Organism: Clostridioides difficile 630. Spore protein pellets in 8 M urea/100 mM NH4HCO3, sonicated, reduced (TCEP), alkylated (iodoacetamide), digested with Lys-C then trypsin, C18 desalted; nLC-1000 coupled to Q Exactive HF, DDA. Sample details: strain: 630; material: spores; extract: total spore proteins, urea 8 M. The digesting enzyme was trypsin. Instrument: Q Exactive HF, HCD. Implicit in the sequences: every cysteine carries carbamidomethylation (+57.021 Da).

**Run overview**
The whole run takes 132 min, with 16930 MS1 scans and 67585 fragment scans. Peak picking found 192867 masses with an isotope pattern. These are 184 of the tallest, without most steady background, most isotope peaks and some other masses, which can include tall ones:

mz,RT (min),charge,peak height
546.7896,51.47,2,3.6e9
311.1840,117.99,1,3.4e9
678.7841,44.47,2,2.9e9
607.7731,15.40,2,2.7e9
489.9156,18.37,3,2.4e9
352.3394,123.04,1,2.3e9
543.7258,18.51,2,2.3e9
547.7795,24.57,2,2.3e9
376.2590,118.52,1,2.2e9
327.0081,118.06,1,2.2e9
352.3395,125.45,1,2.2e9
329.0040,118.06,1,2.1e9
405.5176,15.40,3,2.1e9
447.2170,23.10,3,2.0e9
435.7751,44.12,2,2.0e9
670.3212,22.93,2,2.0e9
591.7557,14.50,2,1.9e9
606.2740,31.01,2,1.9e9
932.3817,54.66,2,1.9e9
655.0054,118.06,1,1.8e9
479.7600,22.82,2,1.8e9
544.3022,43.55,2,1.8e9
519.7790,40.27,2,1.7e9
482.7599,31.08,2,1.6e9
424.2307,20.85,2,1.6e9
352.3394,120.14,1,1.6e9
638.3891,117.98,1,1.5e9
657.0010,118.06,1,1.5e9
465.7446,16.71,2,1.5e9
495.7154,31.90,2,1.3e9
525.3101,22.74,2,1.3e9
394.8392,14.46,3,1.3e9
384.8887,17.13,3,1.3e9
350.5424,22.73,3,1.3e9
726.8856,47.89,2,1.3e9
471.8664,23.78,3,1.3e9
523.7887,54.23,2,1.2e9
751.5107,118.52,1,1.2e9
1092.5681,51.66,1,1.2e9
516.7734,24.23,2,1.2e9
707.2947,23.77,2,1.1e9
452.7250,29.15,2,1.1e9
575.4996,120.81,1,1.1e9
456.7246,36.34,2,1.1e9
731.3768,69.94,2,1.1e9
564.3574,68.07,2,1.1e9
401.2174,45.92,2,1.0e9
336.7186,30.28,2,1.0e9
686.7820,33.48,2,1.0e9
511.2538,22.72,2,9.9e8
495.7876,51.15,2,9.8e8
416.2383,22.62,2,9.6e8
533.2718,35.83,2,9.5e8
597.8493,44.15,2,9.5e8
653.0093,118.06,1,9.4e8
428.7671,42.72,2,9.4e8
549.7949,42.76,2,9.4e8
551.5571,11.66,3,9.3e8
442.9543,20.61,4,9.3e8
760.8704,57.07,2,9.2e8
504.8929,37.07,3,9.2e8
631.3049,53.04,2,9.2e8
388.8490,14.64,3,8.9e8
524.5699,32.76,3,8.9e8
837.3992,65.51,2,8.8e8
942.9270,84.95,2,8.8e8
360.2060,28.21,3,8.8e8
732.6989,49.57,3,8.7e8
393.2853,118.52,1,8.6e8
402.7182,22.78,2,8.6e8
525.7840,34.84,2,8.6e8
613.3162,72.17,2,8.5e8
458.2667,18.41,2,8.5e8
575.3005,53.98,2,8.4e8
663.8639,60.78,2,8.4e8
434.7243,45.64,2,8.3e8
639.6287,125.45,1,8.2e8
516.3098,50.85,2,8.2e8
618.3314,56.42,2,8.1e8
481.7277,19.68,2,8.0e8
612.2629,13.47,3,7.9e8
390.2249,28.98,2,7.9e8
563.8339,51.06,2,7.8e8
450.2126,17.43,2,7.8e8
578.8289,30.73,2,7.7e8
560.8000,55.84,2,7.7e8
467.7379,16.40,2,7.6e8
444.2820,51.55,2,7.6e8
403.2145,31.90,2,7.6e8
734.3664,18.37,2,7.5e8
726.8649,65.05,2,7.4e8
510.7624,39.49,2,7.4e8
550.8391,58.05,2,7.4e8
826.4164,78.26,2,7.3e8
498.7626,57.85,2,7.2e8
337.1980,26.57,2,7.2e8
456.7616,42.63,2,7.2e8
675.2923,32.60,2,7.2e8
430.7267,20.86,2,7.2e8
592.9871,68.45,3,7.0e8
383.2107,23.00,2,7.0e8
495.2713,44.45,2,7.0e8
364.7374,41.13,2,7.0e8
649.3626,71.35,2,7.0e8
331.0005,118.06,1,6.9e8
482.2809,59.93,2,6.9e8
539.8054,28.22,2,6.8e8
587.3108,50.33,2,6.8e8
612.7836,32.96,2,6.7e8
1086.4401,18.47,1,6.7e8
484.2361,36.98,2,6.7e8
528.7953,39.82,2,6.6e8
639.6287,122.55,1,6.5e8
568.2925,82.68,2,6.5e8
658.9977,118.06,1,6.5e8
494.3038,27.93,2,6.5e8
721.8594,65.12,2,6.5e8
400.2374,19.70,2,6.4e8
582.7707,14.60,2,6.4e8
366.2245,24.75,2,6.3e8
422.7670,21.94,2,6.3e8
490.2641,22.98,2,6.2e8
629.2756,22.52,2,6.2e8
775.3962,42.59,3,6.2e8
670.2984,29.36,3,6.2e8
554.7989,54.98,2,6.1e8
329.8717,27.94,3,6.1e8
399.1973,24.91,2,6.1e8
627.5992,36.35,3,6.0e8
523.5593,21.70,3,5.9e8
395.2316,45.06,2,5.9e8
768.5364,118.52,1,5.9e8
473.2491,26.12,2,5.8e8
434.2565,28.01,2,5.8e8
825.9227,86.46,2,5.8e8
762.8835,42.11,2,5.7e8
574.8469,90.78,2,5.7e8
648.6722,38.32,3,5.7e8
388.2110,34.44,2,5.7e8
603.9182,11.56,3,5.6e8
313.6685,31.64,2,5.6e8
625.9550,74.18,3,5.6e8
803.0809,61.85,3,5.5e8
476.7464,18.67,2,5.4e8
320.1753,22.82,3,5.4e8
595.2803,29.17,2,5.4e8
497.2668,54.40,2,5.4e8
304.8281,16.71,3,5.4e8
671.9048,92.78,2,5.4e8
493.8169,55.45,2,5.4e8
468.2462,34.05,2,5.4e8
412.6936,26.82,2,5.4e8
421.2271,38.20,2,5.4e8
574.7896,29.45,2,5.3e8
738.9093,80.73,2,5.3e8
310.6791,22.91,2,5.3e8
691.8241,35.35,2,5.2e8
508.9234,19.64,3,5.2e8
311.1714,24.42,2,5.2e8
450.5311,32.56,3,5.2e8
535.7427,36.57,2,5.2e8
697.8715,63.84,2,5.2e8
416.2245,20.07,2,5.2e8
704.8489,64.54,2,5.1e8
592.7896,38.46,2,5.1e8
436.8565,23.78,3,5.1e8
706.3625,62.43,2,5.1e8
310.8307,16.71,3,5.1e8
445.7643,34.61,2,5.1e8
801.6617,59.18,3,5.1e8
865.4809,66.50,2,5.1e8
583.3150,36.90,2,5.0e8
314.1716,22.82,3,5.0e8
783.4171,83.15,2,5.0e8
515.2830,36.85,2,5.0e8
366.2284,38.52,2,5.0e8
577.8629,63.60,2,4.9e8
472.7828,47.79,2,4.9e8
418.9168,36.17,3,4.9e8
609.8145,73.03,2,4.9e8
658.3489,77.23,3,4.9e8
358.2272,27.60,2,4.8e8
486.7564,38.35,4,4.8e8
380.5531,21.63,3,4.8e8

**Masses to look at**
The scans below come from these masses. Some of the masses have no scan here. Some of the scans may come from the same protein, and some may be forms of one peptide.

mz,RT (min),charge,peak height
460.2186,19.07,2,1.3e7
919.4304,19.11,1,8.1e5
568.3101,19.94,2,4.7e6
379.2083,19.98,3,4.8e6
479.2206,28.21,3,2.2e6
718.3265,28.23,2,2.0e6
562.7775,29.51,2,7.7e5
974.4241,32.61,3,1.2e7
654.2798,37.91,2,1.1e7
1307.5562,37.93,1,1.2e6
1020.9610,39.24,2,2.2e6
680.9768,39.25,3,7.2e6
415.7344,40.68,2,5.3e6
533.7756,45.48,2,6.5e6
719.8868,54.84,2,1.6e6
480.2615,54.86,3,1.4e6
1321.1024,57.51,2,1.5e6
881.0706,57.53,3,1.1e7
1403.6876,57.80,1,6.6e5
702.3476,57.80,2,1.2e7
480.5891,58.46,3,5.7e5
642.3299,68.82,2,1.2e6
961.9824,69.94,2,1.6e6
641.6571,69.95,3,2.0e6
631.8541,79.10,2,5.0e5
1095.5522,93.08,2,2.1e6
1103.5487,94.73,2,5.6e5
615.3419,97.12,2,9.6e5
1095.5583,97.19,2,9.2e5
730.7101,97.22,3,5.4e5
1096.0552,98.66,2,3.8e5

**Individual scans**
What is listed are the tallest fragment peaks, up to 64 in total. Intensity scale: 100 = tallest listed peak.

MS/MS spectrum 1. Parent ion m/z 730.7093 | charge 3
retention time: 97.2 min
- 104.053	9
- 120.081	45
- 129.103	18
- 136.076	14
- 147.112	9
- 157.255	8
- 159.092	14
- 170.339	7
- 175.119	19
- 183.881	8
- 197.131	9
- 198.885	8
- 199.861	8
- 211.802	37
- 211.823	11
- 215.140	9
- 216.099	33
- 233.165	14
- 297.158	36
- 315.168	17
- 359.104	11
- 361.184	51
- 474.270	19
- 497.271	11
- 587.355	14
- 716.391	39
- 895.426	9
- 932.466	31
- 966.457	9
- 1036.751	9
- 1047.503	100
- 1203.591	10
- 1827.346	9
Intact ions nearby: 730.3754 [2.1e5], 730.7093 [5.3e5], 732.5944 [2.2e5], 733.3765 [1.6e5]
Proposed sequence: NTVIMSLLNGVDSEEIIGER picked at isotope +1, fairly high
Protein: 2-dehydropantoate 2-reductase (CD630_01880, Q18CT0)
Annotation: 104.053: imm. M; 175.119: y1; 216.099: b2; 297.158: b3-H2O; 315.168: b3; 361.184: y3; 474.270: y4; 587.355: y5; 716.391: y6; 932.466: y8; 1047.503: y9; 1203.591: y11

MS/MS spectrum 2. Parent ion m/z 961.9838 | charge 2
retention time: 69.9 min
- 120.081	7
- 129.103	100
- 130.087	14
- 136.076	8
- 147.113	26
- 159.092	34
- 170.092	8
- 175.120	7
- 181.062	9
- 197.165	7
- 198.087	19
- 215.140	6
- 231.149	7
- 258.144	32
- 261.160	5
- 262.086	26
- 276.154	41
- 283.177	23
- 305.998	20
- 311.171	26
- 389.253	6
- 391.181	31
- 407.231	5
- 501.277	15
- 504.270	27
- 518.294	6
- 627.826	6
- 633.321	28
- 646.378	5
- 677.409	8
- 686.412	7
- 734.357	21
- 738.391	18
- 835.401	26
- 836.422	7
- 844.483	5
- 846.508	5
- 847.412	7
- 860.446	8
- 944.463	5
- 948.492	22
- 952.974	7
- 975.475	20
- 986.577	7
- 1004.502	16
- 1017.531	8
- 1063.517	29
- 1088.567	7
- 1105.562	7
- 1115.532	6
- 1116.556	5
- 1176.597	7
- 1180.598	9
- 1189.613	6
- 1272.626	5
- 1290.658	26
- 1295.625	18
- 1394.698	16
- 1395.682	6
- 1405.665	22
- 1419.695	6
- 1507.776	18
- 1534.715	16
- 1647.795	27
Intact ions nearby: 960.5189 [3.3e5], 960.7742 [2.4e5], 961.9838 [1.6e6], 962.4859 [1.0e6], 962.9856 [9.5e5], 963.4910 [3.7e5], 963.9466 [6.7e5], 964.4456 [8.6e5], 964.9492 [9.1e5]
Proposed sequence: KFLEDNLDLTTEIDEK, high
Protein: Protein RecA (recA, Q18BJ4)
Annotation: 120.081: imm. F; 129.103: y1-H2O; 130.087: y1-NH3; 147.113: y1; 215.140: LT internal; 258.144: y2-H2O; 261.160: FL internal; 276.154: y2; 389.253: b3; 391.181: y3; 501.277: b4-NH3; 504.270: y4; 518.294: b4; 633.321: b5; 734.357: y6; 835.401: y7; 860.446: b7; 948.492: y8; 952.974: p-H2O(2+); 975.475: b8; 1063.517: y9; 1088.567: b9; 1176.597: y10; 1189.613: b10; 1272.626: b11-H2O; 1290.658: b11; 1405.665: y12; 1419.695: b12; 1534.715: y13; 1647.795: b14

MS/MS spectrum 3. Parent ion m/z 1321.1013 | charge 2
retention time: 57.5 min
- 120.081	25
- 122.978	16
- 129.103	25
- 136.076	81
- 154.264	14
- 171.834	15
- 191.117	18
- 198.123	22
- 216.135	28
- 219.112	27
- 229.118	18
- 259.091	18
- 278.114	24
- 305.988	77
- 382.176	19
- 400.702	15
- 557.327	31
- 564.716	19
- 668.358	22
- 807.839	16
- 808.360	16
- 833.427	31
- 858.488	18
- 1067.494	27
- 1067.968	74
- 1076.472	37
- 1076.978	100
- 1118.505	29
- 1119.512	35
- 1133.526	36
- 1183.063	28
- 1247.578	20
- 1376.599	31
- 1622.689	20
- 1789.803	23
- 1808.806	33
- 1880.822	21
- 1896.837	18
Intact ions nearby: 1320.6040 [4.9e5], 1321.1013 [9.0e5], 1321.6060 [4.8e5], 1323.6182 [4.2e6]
Proposed sequence: AFYNLNEEHEESGTSVSKEIVEE picked at isotope +1, fairly high
Protein: Protein RecA (recA, Q18BJ4)
Annotation: 120.081: imm. F; 136.076: imm. Y; 191.117: a2; 219.112: b2; 259.091: y2-H2O; 382.176: b3; 833.427: y7; 1067.968: b19-NH3(2+); 1076.472: b19(2+); 1076.978: b19(2+) isotope; 1118.505: b9; 1119.512: b9 isotope; 1247.578: y12-NH3; 1376.599: b11

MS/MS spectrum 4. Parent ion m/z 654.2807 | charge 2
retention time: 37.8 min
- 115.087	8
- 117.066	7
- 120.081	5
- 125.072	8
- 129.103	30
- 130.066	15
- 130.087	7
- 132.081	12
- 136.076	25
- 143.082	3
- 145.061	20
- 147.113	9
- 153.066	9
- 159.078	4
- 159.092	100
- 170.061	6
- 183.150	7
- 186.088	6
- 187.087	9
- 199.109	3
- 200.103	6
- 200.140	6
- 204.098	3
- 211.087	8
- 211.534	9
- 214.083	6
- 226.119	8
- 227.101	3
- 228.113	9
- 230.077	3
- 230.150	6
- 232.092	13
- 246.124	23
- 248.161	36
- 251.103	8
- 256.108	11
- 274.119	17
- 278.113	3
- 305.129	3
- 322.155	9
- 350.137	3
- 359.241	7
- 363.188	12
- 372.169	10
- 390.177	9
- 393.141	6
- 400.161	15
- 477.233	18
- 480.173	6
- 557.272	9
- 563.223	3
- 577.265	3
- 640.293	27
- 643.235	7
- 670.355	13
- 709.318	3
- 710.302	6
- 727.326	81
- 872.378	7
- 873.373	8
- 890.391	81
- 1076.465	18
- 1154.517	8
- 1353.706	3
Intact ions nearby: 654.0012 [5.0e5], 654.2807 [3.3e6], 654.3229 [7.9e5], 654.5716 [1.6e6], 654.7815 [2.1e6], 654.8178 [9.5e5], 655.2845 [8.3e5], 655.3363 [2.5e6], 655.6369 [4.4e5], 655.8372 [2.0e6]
Proposed sequence: SGSWYSYNDTK, high
Protein: Protein RecA (recA, Q18BJ4)
Annotation: 117.066: a2; 129.103: y1-H2O; 130.087: y1-NH3; 136.076: imm. Y; 145.061: b2; 147.113: y1; 159.092: imm. W; 204.098: a3; 214.083: b3-H2O; 230.077: ND internal; 230.150: y2-H2O; 232.092: b3; 246.124: SW-CO internal; 248.161: y2; 251.103: YS internal; 256.108: SW-H2O internal; 274.119: SW internal; 278.113: YN internal; 363.188: y3; 393.141: YND internal; 400.161: b4-H2O; 477.233: y4; 480.173: SYND internal; 563.223: b5-H2O; 640.293: y5; 709.318: y6-H2O; 710.302: y6-NH3; 727.326: y6; 872.378: y7-H2O; 890.391: y7; 1076.465: y8

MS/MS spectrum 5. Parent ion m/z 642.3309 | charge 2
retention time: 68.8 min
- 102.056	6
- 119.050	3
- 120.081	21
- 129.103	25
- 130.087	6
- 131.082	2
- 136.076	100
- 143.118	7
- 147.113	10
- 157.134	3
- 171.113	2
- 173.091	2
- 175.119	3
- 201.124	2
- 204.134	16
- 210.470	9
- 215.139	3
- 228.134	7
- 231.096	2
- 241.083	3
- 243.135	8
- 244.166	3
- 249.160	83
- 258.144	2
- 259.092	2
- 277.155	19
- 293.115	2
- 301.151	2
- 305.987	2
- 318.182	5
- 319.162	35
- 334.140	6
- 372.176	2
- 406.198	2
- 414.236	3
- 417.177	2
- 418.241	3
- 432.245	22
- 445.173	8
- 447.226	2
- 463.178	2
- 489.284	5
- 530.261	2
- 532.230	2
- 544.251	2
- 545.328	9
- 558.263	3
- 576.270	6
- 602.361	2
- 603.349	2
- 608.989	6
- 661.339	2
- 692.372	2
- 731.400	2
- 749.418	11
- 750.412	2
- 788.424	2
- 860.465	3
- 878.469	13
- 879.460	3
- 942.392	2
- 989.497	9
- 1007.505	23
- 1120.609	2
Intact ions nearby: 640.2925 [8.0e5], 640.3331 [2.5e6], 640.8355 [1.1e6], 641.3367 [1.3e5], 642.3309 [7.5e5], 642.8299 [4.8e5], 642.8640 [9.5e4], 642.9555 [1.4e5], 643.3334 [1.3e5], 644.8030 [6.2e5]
Proposed sequence: YLEEGFIIN(+0.98)GK, high
Protein: 2-dehydropantoate 2-reductase (CD630_01880, Q18CT0)
Annotation: 102.056: imm. E; 120.081: imm. F; 129.103: y1-H2O; 130.087: y1-NH3; 136.076: imm. Y; 147.113: y1; 204.134: y2; 215.139: LE-CO internal; 231.096: EE-CO internal; 241.083: EE-H2O internal; 243.135: LE internal; 249.160: a2; 259.092: EE internal; 277.155: b2; 301.151: y3-H2O; 318.182: GFI internal; 319.162: y3; 334.140: EGF internal; 372.176: LEE internal; 406.198: b3; 414.236: y4-H2O; 432.245: y4; 447.226: EGFI internal; 545.328: y5; 749.418: y7; 878.469: y8; 989.497: y9-H2O; 1007.505: y9

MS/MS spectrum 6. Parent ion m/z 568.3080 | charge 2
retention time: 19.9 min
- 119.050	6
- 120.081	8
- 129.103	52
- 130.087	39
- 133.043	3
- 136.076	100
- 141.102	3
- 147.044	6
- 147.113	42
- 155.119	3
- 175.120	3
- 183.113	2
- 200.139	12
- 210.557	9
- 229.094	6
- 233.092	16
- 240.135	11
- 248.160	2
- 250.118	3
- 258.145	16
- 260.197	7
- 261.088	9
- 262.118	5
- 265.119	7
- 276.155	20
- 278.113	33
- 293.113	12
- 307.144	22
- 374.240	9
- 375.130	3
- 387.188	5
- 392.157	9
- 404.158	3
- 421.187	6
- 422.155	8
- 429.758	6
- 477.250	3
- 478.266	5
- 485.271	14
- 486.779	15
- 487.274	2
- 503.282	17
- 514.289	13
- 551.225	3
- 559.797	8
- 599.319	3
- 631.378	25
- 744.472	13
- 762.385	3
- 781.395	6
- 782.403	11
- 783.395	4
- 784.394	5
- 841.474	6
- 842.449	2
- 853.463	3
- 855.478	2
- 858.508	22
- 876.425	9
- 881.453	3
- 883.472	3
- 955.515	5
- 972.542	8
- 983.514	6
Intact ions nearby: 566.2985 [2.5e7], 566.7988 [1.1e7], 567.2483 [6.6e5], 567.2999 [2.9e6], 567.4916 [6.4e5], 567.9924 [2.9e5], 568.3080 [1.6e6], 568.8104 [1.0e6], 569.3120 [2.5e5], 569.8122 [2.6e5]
Proposed sequence: YNNLKENIK, high
Protein: 2-dehydropantoate 2-reductase (CD630_01880, Q18CT0)
Annotation: 129.103: y1-H2O; 130.087: y1-NH3; 136.076: imm. Y; 147.113: y1; 229.094: NN internal; 240.135: KE-H2O internal; 250.118: a2; 258.145: KE internal; 260.197: y2; 261.088: b2-NH3; 278.113: b2; 374.240: y3; 375.130: b3-NH3; 392.157: b3; 429.758: y7(2+); 478.266: y8-NH3(2+); 485.271: y4-H2O; 486.779: y8(2+); 503.282: y4; 559.797: p-NH3(2+); 631.378: y5; 762.385: b6; 841.474: y7-NH3; 858.508: y7; 876.425: b7; 955.515: y8-NH3; 972.542: y8

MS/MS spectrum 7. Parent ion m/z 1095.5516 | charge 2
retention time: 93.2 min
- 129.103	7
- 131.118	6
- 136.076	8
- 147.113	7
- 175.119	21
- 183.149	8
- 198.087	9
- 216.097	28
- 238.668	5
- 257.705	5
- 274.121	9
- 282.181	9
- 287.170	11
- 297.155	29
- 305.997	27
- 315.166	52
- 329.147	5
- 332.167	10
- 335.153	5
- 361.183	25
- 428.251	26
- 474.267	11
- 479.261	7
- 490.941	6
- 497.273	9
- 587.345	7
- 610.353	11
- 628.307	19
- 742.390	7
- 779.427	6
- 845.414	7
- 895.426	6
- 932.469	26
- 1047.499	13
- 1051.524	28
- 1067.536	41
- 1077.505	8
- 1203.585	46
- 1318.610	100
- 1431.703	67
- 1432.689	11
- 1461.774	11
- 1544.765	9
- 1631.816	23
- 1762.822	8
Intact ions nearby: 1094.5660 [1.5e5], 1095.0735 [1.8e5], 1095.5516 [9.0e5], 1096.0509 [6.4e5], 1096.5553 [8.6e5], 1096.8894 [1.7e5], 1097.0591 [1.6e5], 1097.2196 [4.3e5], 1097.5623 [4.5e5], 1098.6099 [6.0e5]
Proposed sequence: NTVIMSLLN(+0.98)GVDSEEIIGER, high
Protein: 2-dehydropantoate 2-reductase (CD630_01880, Q18CT0)
Annotation: 175.119: y1; 198.087: b2-H2O; 216.097: b2; 287.170: a3; 297.155: b3-H2O; 315.166: b3; 332.167: IMS internal; 361.183: y3; 428.251: b4; 474.267: y4; 587.345: y5; 628.307: b6-H2O; 932.469: y8; 1047.499: y9; 1203.585: y11; 1318.610: y12; 1431.703: y13; 1544.765: y14; 1631.816: y15

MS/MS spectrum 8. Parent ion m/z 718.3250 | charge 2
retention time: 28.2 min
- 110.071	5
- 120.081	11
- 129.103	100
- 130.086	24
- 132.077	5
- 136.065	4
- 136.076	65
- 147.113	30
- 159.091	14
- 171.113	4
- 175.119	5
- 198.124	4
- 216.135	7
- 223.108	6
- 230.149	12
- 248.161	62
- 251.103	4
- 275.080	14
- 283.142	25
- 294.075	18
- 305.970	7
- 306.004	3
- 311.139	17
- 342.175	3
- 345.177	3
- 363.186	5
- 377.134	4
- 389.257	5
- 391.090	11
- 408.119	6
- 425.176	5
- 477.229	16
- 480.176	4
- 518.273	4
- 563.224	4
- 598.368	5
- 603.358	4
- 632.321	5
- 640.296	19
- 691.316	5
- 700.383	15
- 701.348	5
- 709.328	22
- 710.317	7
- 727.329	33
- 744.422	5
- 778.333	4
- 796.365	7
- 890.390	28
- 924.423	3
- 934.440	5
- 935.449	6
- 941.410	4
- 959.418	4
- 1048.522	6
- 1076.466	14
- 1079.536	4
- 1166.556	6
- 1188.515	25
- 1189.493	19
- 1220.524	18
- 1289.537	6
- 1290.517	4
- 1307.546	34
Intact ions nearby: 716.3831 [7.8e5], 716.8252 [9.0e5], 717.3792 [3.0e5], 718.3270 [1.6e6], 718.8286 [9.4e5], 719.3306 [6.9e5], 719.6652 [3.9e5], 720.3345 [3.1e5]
Compared with scan 4, the neutral mass is about 128.09 Da heavier. Recurring here: scan 4's y1, y2, y3, y4, y5, y6, y7 and y8.
Proposed sequence: KSGSWYSYNDTK, high
Protein: Protein RecA (recA, Q18BJ4)
Annotation: 129.103: y1-H2O; 130.086: y1-NH3; 136.076: imm. Y; 147.113: y1; 159.091: imm. W; 198.124: b2-H2O; 216.135: b2; 223.108: YS-CO internal; 230.149: y2-H2O; 248.161: y2; 251.103: YS internal; 342.175: b4-H2O; 345.177: y3-H2O; 363.186: y3; 477.229: y4; 480.176: SYND internal; 640.296: y5; 691.316: b6-H2O; 709.328: b6; 727.329: y6; 796.365: b7; 890.390: y7; 941.410: b8-H2O; 959.418: b8; 1076.466: y8; 1188.515: b10; 1220.524: y10; 1289.537: b11; 1290.517: y11-NH3; 1307.546: y11

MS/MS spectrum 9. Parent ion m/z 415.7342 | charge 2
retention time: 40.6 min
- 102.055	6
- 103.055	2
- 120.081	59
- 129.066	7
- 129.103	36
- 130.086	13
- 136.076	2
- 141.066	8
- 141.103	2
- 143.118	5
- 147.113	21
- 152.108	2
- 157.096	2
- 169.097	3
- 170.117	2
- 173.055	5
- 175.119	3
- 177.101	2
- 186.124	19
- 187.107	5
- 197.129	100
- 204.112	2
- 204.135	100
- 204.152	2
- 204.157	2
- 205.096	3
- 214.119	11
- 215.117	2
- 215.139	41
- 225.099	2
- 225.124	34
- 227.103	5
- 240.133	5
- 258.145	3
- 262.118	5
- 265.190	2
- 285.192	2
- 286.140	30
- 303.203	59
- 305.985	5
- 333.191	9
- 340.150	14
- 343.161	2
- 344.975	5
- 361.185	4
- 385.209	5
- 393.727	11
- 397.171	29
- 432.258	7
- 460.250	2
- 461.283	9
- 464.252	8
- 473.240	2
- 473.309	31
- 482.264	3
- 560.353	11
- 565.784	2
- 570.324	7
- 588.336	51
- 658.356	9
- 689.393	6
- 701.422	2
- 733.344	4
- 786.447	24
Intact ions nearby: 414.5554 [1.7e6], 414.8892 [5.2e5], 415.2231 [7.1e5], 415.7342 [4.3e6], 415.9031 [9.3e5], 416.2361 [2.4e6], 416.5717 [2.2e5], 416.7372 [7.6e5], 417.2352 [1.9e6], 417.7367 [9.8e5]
Proposed sequence: ELDGLVGK, high
Protein: 2-dehydropantoate 2-reductase (CD630_01880, Q18CT0)
Annotation: 102.055: a1; 129.103: y1-H2O; 130.086: y1-NH3; 147.113: y1; 157.096: VG internal; 173.055: DG internal; 186.124: y2-H2O; 187.107: y2-NH3; 204.135: y2; 215.139: a2; 225.124: b2-H2O; 285.192: y3-H2O; 286.140: LDG internal; 303.203: y3; 340.150: b3-H2O; 385.209: DGLV internal; 397.171: b4-H2O; 473.309: y5; 570.324: y6-H2O; 588.336: y6; 701.422: y7

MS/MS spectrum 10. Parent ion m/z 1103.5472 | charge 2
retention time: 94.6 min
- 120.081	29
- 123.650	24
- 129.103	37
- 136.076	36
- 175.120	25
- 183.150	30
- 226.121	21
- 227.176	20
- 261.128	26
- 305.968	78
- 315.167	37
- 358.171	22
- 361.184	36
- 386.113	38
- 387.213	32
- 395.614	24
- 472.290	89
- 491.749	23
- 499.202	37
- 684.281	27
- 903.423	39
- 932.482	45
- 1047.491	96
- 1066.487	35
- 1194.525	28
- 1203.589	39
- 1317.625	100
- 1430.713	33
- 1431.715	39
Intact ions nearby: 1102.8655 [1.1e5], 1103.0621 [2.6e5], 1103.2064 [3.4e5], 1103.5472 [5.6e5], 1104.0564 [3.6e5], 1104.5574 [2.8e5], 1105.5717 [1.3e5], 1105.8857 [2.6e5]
Compared with scan 7, this peptide measures about 15.99 Da heavier. The peaks in common include that scan's b3, y1, y3, y9 and y11.
Proposed sequence: NTVIM(+15.99)SLLN(+0.98)GVDSEEIIGER, low; else NTVIM(+15.99)SLLNGVDSEEIIGER picked at isotope +1, very low; else N(+0.98)TVIM(+15.99)SLLNGVDSEEIIGER, very low
A deamidated peptide is hard to tell from a heavier isotope of the unmodified one.
Protein: 2-dehydropantoate 2-reductase (CD630_01880, Q18CT0)
Annotation, taking the likeliest candidate: 175.120: y1; 315.167: b3; 361.184: y3; 1047.491: y9; 1203.589: y11

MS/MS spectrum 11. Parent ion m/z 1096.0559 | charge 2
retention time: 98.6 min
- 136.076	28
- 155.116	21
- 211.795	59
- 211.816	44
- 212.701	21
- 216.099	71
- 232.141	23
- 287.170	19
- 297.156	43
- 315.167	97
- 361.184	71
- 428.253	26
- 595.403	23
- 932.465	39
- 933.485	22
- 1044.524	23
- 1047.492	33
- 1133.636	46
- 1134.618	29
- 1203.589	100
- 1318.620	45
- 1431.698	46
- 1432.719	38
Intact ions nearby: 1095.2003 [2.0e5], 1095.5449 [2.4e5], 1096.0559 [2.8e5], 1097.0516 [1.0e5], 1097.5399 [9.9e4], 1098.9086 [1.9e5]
Proposed sequence: NTVIMSLLN(+0.98)GVDSEEIIGER picked at isotope +1, fairly high
Protein: 2-dehydropantoate 2-reductase (CD630_01880, Q18CT0)
Annotation: 216.099: b2; 287.170: a3; 297.156: b3-H2O; 315.167: b3; 361.184: y3; 428.253: b4; 932.465: y8; 1047.492: y9; 1203.589: y11; 1318.620: y12; 1431.698: y13

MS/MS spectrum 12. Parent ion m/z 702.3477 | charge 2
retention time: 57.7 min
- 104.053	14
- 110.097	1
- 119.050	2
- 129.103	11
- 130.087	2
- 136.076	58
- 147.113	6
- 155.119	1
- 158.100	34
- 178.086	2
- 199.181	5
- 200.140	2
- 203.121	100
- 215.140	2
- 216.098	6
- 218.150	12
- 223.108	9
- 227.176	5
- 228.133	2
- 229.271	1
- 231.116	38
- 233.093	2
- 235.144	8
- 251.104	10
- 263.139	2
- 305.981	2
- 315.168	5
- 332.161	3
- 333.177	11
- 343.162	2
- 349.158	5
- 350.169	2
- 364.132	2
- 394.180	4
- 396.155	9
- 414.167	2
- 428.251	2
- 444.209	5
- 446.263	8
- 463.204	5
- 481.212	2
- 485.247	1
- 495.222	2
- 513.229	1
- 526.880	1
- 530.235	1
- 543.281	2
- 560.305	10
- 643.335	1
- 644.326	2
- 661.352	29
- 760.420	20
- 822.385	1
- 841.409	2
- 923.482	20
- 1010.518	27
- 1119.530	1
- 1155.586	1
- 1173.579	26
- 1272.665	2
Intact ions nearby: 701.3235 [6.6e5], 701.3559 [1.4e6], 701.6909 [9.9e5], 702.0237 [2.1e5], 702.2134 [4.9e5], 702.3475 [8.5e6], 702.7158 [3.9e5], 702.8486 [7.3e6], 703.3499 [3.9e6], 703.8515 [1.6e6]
Proposed sequence: MVYSYVTNIDAK, high
Protein: 2-dehydropantoate 2-reductase (CD630_01880, Q18CT0)
Annotation: 104.053: imm. M; 129.103: y1-H2O; 130.087: y1-NH3; 136.076: imm. Y; 147.113: y1; 200.140: y2-H2O; 203.121: a2; 216.098: TN internal; 218.150: y2; 223.108: YS-CO internal; 228.133: NI internal; 231.116: b2; 233.093: YS-H2O internal; 235.144: VY-CO internal; 251.104: YS internal; 263.139: VY internal; 315.168: y3-H2O; 332.161: VYS-H2O internal; 333.177: y3; 343.162: NID internal; 350.169: VYS internal; 394.180: b3; 396.155: YSY-H2O internal; 414.167: YSY internal; 428.251: y4-H2O; 444.209: TNID internal; 446.263: y4; 463.204: b4-H2O; 481.212: b4; 543.281: y5-NH3; 560.305: y5; 644.326: y6-NH3; 661.352: y6; 760.420: y7; 923.482: y8; 1010.518: y9; 1173.579: y10

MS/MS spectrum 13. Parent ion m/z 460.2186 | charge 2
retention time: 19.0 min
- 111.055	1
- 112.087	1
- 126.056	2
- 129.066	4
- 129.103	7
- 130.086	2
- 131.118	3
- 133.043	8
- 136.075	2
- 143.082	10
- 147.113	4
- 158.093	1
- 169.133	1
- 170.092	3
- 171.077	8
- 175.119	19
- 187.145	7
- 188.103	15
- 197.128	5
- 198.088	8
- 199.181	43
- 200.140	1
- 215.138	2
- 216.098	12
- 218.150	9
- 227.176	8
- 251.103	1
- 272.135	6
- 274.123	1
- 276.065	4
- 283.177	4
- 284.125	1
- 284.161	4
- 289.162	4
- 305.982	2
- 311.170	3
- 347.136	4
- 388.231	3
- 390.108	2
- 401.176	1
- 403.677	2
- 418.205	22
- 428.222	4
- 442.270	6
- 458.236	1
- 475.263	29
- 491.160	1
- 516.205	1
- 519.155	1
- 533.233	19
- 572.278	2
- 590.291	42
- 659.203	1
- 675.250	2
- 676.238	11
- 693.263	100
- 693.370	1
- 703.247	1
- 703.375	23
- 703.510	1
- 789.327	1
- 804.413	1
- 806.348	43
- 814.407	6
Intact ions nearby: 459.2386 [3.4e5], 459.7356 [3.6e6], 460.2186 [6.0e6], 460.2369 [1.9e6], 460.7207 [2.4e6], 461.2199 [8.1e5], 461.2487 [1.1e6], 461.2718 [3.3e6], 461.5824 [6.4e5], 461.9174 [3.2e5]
Proposed sequence: ILCDNER, high
Protein: 2-dehydropantoate 2-reductase (CD630_01880, Q18CT0)
Annotation: 112.087: imm. R-NH3; 133.043: imm. C(cam); 158.093: y1-NH3; 175.119: y1; 199.181: a2; 227.176: b2; 274.123: LC internal; 276.065: CD internal; 347.136: y5(2+); 390.108: CDN internal; 401.176: y3-NH3; 403.677: y6(2+); 418.205: y3; 516.205: y4-NH3; 519.155: CDNE internal; 533.233: y4; 675.250: y5-H2O; 676.238: y5-NH3; 693.263: y5; 789.327: y6-NH3; 806.348: y6

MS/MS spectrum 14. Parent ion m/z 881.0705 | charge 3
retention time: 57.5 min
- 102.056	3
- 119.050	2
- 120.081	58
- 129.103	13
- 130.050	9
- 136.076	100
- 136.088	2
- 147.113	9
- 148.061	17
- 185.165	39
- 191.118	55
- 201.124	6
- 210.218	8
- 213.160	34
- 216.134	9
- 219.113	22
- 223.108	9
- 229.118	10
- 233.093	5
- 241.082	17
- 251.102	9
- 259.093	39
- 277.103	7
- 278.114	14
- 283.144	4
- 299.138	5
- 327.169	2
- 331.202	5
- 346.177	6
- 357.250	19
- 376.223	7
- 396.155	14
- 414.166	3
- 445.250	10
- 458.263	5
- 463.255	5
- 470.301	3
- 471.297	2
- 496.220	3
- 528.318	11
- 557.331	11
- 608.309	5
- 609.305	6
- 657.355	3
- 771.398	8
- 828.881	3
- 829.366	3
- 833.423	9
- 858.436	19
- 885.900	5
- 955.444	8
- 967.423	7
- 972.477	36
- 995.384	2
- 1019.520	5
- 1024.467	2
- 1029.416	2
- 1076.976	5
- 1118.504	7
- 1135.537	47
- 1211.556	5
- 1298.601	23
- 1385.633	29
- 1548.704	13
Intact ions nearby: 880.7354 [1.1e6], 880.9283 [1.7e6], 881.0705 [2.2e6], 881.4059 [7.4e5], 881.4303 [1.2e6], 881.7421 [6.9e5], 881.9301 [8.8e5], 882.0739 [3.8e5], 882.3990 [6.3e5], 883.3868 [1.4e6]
Proposed sequence: AFYNLNEEHEESGTSVSKEIVEE picked at isotope +1, fairly high
Protein: Protein RecA (recA, Q18BJ4)
Annotation: 102.056: imm. E; 120.081: imm. F; 130.050: y1-H2O; 136.076: imm. Y; 148.061: y1; 191.118: a2; 219.113: b2; 259.093: y2-H2O; 277.103: y2; 396.155: EEH internal; 458.263: SKEI internal; 470.301: KEIV internal; 496.220: b4; 609.305: b5; 833.423: y7; 885.900: y16-H2O(2+); 1019.520: y9; 1118.504: b9; 1211.556: y21(2+)

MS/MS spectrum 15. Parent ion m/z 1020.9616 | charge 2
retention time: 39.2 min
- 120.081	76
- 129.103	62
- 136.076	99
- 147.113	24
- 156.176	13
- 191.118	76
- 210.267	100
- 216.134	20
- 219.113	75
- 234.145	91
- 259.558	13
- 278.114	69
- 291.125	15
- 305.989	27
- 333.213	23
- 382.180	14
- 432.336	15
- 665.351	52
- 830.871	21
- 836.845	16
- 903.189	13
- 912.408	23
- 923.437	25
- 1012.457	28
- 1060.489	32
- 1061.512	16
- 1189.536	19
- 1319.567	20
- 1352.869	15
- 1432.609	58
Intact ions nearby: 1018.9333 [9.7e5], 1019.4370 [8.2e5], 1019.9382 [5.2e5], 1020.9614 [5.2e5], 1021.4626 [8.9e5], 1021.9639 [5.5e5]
Proposed sequence: AFYNLNEEHEESGTSVSK, high
Protein: Protein RecA (recA, Q18BJ4)
Annotation: 120.081: imm. F; 129.103: y1-H2O; 136.076: imm. Y; 147.113: y1; 191.118: a2; 216.134: y2-H2O; 219.113: b2; 234.145: y2; 278.114: YN internal; 333.213: y3; 382.180: b3; 665.351: y7; 923.437: y9; 1012.457: p-NH3(2+); 1060.489: y10; 1189.536: y11; 1432.609: y13

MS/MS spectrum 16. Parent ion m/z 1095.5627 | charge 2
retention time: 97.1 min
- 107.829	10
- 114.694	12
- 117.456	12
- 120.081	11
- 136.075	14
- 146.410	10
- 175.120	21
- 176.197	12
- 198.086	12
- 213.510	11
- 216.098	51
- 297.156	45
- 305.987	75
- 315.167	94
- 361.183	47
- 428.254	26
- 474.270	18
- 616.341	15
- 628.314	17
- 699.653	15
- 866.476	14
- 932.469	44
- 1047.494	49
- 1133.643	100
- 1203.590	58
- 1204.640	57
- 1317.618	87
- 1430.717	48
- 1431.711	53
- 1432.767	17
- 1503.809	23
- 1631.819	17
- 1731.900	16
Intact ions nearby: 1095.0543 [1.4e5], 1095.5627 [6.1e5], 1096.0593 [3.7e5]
Proposed sequence: NTVIMSLLNGVDSEEIIGER picked at isotope +1, high
Protein: 2-dehydropantoate 2-reductase (CD630_01880, Q18CT0)
Annotation: 175.120: y1; 198.086: b2-H2O; 216.098: b2; 297.156: b3-H2O; 315.167: b3; 361.183: y3; 428.254: b4; 474.270: y4; 628.314: b6-H2O; 932.469: y8; 1047.494: y9; 1203.590: y11; 1317.618: y12; 1430.717: y13; 1431.711: y13 isotope

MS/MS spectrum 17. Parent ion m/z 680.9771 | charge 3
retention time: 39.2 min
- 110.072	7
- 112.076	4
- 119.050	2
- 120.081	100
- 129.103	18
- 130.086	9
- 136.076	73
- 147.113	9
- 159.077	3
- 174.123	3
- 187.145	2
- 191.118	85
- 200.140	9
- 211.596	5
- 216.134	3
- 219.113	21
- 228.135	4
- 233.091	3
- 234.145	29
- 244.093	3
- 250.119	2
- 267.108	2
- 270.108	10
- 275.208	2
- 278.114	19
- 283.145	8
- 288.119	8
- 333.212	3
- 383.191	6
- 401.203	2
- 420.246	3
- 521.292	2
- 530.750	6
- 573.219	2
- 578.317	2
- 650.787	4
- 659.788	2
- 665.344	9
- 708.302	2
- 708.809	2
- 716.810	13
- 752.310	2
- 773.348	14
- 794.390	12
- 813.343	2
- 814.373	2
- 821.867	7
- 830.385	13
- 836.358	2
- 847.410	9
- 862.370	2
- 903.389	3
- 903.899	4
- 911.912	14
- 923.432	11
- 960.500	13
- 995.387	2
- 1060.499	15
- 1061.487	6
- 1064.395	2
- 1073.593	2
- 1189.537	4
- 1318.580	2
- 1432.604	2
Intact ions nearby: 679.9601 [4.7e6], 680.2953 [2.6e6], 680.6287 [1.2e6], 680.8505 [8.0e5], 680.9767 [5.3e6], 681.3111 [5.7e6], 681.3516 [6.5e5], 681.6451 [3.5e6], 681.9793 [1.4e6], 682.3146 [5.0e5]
The same neutral mass as scan 15, at another charge and at about the same time. Recurring here: scan 15's y1, y2, y3, y7, y9, y10, y11 and y13.
Proposed sequence: AFYNLNEEHEESGTSVSK, high
Protein: Protein RecA (recA, Q18BJ4)
Annotation: 110.072: imm. H; 120.081: imm. F; 129.103: y1-H2O; 130.086: y1-NH3; 136.076: imm. Y; 147.113: y1; 159.077: GT internal; 191.118: a2; 200.140: NL-CO internal; 216.134: y2-H2O; 219.113: b2; 228.135: NL internal; 234.145: y2; 244.093: NE internal; 250.119: YN-CO internal; 267.108: EH internal; 278.114: YN internal; 333.212: y3; 420.246: y4; 521.292: y5; 530.750: y10(2+); 578.317: y6; 650.787: y12-H2O(2+); 659.788: y12(2+); 665.344: y7; 708.302: y13-NH3(2+); 708.809: y13-NH3(2+) isotope; 716.810: y13(2+); 752.310: b13-NH3(2+); 773.348: y14(2+); 794.390: y8; 821.867: y15-NH3(2+); 830.385: y15(2+); 903.389: y16-NH3(2+); 911.912: y16(2+); 923.432: y9; 1060.499: y10; 1189.537: y11; 1318.580: y12; 1432.604: y13

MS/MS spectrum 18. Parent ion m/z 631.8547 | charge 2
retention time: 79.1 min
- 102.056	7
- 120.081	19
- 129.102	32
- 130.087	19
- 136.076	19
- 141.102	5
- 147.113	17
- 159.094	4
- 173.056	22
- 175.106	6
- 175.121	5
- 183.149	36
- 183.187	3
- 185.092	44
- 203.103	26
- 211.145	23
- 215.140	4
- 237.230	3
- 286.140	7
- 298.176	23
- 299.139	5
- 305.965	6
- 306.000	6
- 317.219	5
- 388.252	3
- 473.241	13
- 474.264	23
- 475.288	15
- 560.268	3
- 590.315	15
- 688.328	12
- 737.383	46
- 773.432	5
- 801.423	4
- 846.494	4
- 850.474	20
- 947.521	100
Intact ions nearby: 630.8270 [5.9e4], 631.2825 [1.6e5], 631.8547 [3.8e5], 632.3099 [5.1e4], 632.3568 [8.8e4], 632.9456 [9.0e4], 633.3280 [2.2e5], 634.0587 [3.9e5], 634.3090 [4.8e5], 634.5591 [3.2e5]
Proposed sequence: TTIPLFDSAGIK, high
Protein: Uracil-DNA glycosylase-like domain-containing protein (CD630_04750, Q188R4)
Annotation: 120.081: imm. F; 129.102: y1-H2O; 130.087: y1-NH3; 147.113: y1; 175.106: a2; 183.149: IP-CO internal; 185.092: b2-H2O; 203.103: b2; 211.145: IP internal; 215.140: TI internal; 298.176: b3-H2O; 317.219: y3; 388.252: y4; 473.241: PLFD internal; 474.264: y9(2+); 475.288: y5; 590.315: y6; 737.383: y7; 850.474: y8; 947.521: y9

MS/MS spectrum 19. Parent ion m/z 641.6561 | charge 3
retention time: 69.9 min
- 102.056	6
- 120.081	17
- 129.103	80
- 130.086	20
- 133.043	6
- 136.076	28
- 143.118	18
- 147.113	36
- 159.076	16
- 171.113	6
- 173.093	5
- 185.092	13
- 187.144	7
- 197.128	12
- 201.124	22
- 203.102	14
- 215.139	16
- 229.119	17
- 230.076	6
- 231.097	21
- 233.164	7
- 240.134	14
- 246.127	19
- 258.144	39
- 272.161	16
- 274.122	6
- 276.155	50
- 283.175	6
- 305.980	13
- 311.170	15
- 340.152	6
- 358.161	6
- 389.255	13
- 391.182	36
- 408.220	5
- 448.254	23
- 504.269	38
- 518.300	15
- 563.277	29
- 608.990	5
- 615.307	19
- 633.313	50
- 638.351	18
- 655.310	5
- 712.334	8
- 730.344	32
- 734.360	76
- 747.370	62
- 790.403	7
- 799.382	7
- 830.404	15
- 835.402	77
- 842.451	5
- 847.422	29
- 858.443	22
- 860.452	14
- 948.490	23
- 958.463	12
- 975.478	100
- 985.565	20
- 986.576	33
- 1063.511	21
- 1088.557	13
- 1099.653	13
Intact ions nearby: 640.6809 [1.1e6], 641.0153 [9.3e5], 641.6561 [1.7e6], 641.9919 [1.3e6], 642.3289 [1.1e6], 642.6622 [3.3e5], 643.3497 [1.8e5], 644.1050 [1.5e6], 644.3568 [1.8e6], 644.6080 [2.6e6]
Same neutral mass as scan 2, at another charge and at about the same time. The peaks in common include that scan's y1, y2, y3, y4, y6, y7, y8 and y9.
Proposed sequence: KFLEDNLDLTTEIDEK, high
Protein: Protein RecA (recA, Q18BJ4)
Annotation: 102.056: imm. E; 120.081: imm. F; 129.103: y1-H2O; 130.086: y1-NH3; 147.113: y1; 185.092: TT-H2O internal; 187.144: LT-CO internal; 197.128: LT-H2O internal; 201.124: LD-CO internal; 203.102: TT internal; 215.139: LT internal; 229.119: LD internal; 230.076: DN internal; 231.097: TE internal; 258.144: y2-H2O; 276.155: y2; 340.152: LED-H2O internal; 358.161: LED internal; 389.255: b3; 391.182: y3; 504.269: y4; 518.300: b4; 615.307: b5-H2O; 633.313: b5; 730.344: b6-NH3; 734.360: y6; 747.370: b6; 835.402: y7; 842.451: b7-H2O; 860.452: b7; 948.490: y8; 958.463: b8-NH3; 975.478: b8; 1063.511: y9; 1088.557: b9

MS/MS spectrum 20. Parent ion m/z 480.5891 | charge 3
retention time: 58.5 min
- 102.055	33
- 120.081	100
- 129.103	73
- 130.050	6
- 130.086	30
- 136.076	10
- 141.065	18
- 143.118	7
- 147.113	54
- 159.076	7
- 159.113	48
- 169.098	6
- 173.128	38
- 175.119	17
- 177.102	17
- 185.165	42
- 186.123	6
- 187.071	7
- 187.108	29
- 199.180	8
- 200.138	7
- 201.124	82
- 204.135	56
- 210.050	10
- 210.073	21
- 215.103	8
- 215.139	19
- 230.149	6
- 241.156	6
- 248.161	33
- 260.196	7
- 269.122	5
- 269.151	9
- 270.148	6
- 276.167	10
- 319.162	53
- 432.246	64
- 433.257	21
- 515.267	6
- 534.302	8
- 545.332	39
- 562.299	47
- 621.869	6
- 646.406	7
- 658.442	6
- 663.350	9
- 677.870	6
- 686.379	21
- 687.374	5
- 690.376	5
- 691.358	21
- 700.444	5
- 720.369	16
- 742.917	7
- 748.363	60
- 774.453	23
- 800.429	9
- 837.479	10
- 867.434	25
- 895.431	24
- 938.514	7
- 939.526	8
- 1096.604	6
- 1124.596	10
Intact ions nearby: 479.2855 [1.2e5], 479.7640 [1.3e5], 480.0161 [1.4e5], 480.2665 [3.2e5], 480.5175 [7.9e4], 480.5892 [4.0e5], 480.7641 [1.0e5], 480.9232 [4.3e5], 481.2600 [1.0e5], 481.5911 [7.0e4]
Relative to scan 5, the neutral mass is about 156.10 Da heavier. Recurring here: scan 5's y1, y2, y3, y4 and y5. Moved by the same mass: scan 5's b2 to 433.257 (b3 here), b3 to 562.299 (b4 here).
Proposed sequence: RYLEEGFIIN(+0.98)GK, high
Protein: 2-dehydropantoate 2-reductase (CD630_01880, Q18CT0)
Annotation: 102.055: imm. E; 120.081: imm. F; 129.103: y1-H2O; 130.086: y1-NH3; 136.076: imm. Y; 147.113: y1; 159.076: EG-CO internal; 186.123: y2-H2O; 187.071: EG internal; 187.108: y2-NH3; 204.135: y2; 319.162: y3; 432.246: y4; 433.257: b3; 534.302: a4; 545.332: y5; 562.299: b4; 720.369: a6; 748.363: b6; 867.434: a7; 895.431: b7

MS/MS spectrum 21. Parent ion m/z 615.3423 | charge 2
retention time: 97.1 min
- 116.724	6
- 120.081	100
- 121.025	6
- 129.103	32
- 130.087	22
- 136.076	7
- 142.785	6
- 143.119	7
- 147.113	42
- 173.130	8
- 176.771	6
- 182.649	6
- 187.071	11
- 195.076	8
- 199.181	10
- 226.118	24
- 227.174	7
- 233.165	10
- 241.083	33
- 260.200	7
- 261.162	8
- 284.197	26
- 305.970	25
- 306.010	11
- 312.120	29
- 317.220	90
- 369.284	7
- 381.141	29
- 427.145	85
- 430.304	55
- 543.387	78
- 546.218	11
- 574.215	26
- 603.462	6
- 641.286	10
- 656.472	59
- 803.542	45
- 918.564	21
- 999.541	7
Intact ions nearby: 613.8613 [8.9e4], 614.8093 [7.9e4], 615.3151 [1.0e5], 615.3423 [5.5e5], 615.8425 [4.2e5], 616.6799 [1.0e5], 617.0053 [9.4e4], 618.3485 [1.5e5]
Proposed sequence: (-17.03)-QEADFIIIGLK, high
Protein: 2-dehydropantoate 2-reductase (CD630_01880, Q18CT0)
Annotation: 120.081: imm. F; 129.103: y1-H2O; 130.087: y1-NH3; 147.113: y1; 187.071: AD internal; 199.181: II-CO internal; 227.174: II internal; 233.165: FI-CO internal; 241.083: b2; 260.200: y2; 261.162: FI internal; 284.197: IIG internal; 312.120: b3; 317.220: y3; 427.145: b4; 430.304: y4; 543.387: y5; 546.218: a5; 574.215: b5; 656.472: y6; 803.542: y7; 918.564: y8

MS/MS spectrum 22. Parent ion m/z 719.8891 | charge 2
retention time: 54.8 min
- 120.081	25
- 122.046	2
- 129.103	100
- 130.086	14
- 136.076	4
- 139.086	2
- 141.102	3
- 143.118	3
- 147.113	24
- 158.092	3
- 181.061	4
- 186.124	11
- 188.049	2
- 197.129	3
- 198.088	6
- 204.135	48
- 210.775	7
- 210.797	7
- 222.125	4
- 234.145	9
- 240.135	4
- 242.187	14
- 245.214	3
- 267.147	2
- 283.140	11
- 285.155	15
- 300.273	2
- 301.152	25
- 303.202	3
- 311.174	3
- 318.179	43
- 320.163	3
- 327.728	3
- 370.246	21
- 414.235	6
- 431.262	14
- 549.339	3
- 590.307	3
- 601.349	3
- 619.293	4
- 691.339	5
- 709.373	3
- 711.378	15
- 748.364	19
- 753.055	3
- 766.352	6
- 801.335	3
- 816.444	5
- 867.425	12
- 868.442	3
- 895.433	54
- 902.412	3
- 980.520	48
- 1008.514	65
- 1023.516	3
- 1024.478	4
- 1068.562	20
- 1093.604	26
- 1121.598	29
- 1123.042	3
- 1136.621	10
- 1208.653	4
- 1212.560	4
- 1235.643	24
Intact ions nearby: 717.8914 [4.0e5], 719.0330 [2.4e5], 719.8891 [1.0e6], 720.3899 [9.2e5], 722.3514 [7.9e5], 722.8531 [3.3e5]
Relative to scan 20, the neutral mass is about 0.98 Da lighter. The peaks in common include that scan's b6, b7, y1 and y2. Shifted by that mass: scan 20's y3 to 318.179, y4 to 431.262.
Proposed sequence: RYLEEGFIINGK, high
Protein: 2-dehydropantoate 2-reductase (CD630_01880, Q18CT0)
Annotation: 120.081: imm. F; 129.103: y1-H2O; 130.086: y1-NH3; 136.076: imm. Y; 147.113: y1; 186.124: y2-H2O; 204.135: y2; 285.155: ING internal; 301.152: y3-NH3; 318.179: y3; 414.235: y4-NH3; 431.262: y4; 691.339: b5; 711.378: p-NH3(2+); 748.364: b6; 895.433: b7; 980.520: a8; 1008.514: b8; 1093.604: a9; 1121.598: b9; 1235.643: b10

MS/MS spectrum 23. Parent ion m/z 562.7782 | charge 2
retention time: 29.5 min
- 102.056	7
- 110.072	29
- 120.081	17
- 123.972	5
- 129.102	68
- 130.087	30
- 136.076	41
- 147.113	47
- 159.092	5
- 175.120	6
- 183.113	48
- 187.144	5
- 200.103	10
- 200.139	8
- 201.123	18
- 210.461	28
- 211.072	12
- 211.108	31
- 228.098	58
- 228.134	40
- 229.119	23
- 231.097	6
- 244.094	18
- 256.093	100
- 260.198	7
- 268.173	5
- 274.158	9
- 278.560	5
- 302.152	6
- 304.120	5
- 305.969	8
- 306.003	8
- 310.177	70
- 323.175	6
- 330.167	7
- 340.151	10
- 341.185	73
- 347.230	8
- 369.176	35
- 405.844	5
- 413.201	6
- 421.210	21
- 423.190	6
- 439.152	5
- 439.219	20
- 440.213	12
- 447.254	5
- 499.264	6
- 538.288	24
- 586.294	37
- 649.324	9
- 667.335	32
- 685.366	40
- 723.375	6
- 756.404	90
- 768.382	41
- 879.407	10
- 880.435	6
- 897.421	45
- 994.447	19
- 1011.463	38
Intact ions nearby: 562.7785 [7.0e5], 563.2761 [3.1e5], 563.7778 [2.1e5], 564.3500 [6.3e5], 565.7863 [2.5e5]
Proposed sequence: LNETEVEYK, high
Protein: Transcriptional regulator, RpiR family (CD630_04660, Q188Q6)
Annotation: 102.056: imm. E; 129.102: y1-H2O; 130.087: y1-NH3; 136.076: imm. Y; 147.113: y1; 200.139: a2; 211.108: b2-NH3; 228.134: b2; 310.177: y2; 330.167: TEV internal; 340.151: b3-NH3; 421.210: y3-H2O; 439.219: y3; 440.213: b4-H2O; 538.288: y4; 649.324: y5-H2O; 667.335: y5; 768.382: y6; 879.407: y7-H2O; 897.421: y7; 994.447: y8-NH3; 1011.463: y8

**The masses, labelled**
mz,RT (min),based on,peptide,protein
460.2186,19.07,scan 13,ILCDNER,2-dehydropantoate 2-reductase (Q18CT0)
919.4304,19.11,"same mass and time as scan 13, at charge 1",ILCDNER,2-dehydropantoate 2-reductase (Q18CT0)
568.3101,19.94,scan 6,YNNLKENIK,2-dehydropantoate 2-reductase (Q18CT0)
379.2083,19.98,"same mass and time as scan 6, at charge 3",YNNLKENIK,2-dehydropantoate 2-reductase (Q18CT0)
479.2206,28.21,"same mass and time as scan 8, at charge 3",KSGSWYSYNDTK,recA
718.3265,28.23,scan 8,KSGSWYSYNDTK,recA
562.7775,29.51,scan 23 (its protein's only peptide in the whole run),LNETEVEYK,"Transcriptional regulator, RpiR family (Q188Q6) (rests on one peptide)"
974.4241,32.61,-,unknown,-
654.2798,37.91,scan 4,SGSWYSYNDTK,recA
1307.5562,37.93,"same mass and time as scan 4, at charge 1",SGSWYSYNDTK,recA
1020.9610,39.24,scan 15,AFYNLNEEHEESGTSVSK,recA
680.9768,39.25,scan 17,AFYNLNEEHEESGTSVSK,recA
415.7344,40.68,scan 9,ELDGLVGK,2-dehydropantoate 2-reductase (Q18CT0)
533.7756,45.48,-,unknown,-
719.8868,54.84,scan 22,RYLEEGFIINGK,2-dehydropantoate 2-reductase (Q18CT0)
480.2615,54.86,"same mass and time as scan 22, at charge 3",RYLEEGFIINGK,2-dehydropantoate 2-reductase (Q18CT0)
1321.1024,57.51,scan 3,AFYNLNEEHEESGTSVSKEIVEE picked at isotope +1,recA
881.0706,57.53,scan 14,AFYNLNEEHEESGTSVSKEIVEE picked at isotope +1,recA
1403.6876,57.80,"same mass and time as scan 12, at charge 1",MVYSYVTNIDAK,2-dehydropantoate 2-reductase (Q18CT0)
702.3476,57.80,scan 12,MVYSYVTNIDAK,2-dehydropantoate 2-reductase (Q18CT0)
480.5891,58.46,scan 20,RYLEEGFIIN(+0.98)GK,2-dehydropantoate 2-reductase (Q18CT0)
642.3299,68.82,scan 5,YLEEGFIIN(+0.98)GK,2-dehydropantoate 2-reductase (Q18CT0)
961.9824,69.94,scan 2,KFLEDNLDLTTEIDEK,recA
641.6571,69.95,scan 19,KFLEDNLDLTTEIDEK,recA
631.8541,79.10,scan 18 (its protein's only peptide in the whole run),TTIPLFDSAGIK,Uracil-DNA glycosylase-like domain-containing protein (Q188R4) (rests on one peptide)
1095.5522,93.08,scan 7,NTVIMSLLN(+0.98)GVDSEEIIGER,2-dehydropantoate 2-reductase (Q18CT0)
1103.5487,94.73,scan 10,NTVIM(+15.99)SLLN(+0.98)GVDSEEIIGER (uncertain),2-dehydropantoate 2-reductase (Q18CT0)
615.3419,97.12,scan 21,(-17.03)-QEADFIIIGLK,2-dehydropantoate 2-reductase (Q18CT0)
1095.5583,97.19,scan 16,NTVIMSLLNGVDSEEIIGER picked at isotope +1,2-dehydropantoate 2-reductase (Q18CT0)
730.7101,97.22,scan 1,NTVIMSLLNGVDSEEIIGER picked at isotope +1,2-dehydropantoate 2-reductase (Q18CT0)
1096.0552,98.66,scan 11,NTVIMSLLN(+0.98)GVDSEEIIGER picked at isotope +1,2-dehydropantoate 2-reductase (Q18CT0)

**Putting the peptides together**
- Scans 1, 5, 6, 7, 9, 10, 11, 12, 13, 16, 20, 21 and 22: 8 peptides of 2-dehydropantoate 2-reductase (CD630_01880, Q18CT0). These scans cover residues 37-43, 46-57, 71-118 and 124-135 of its 308 residues.
- Scans 2, 3, 4, 8, 14, 15, 17 and 19: 5 peptides of Protein RecA (recA, Q18BJ4). These scans cover residues 287-298, 308-323 and 326-348 of its 348 residues.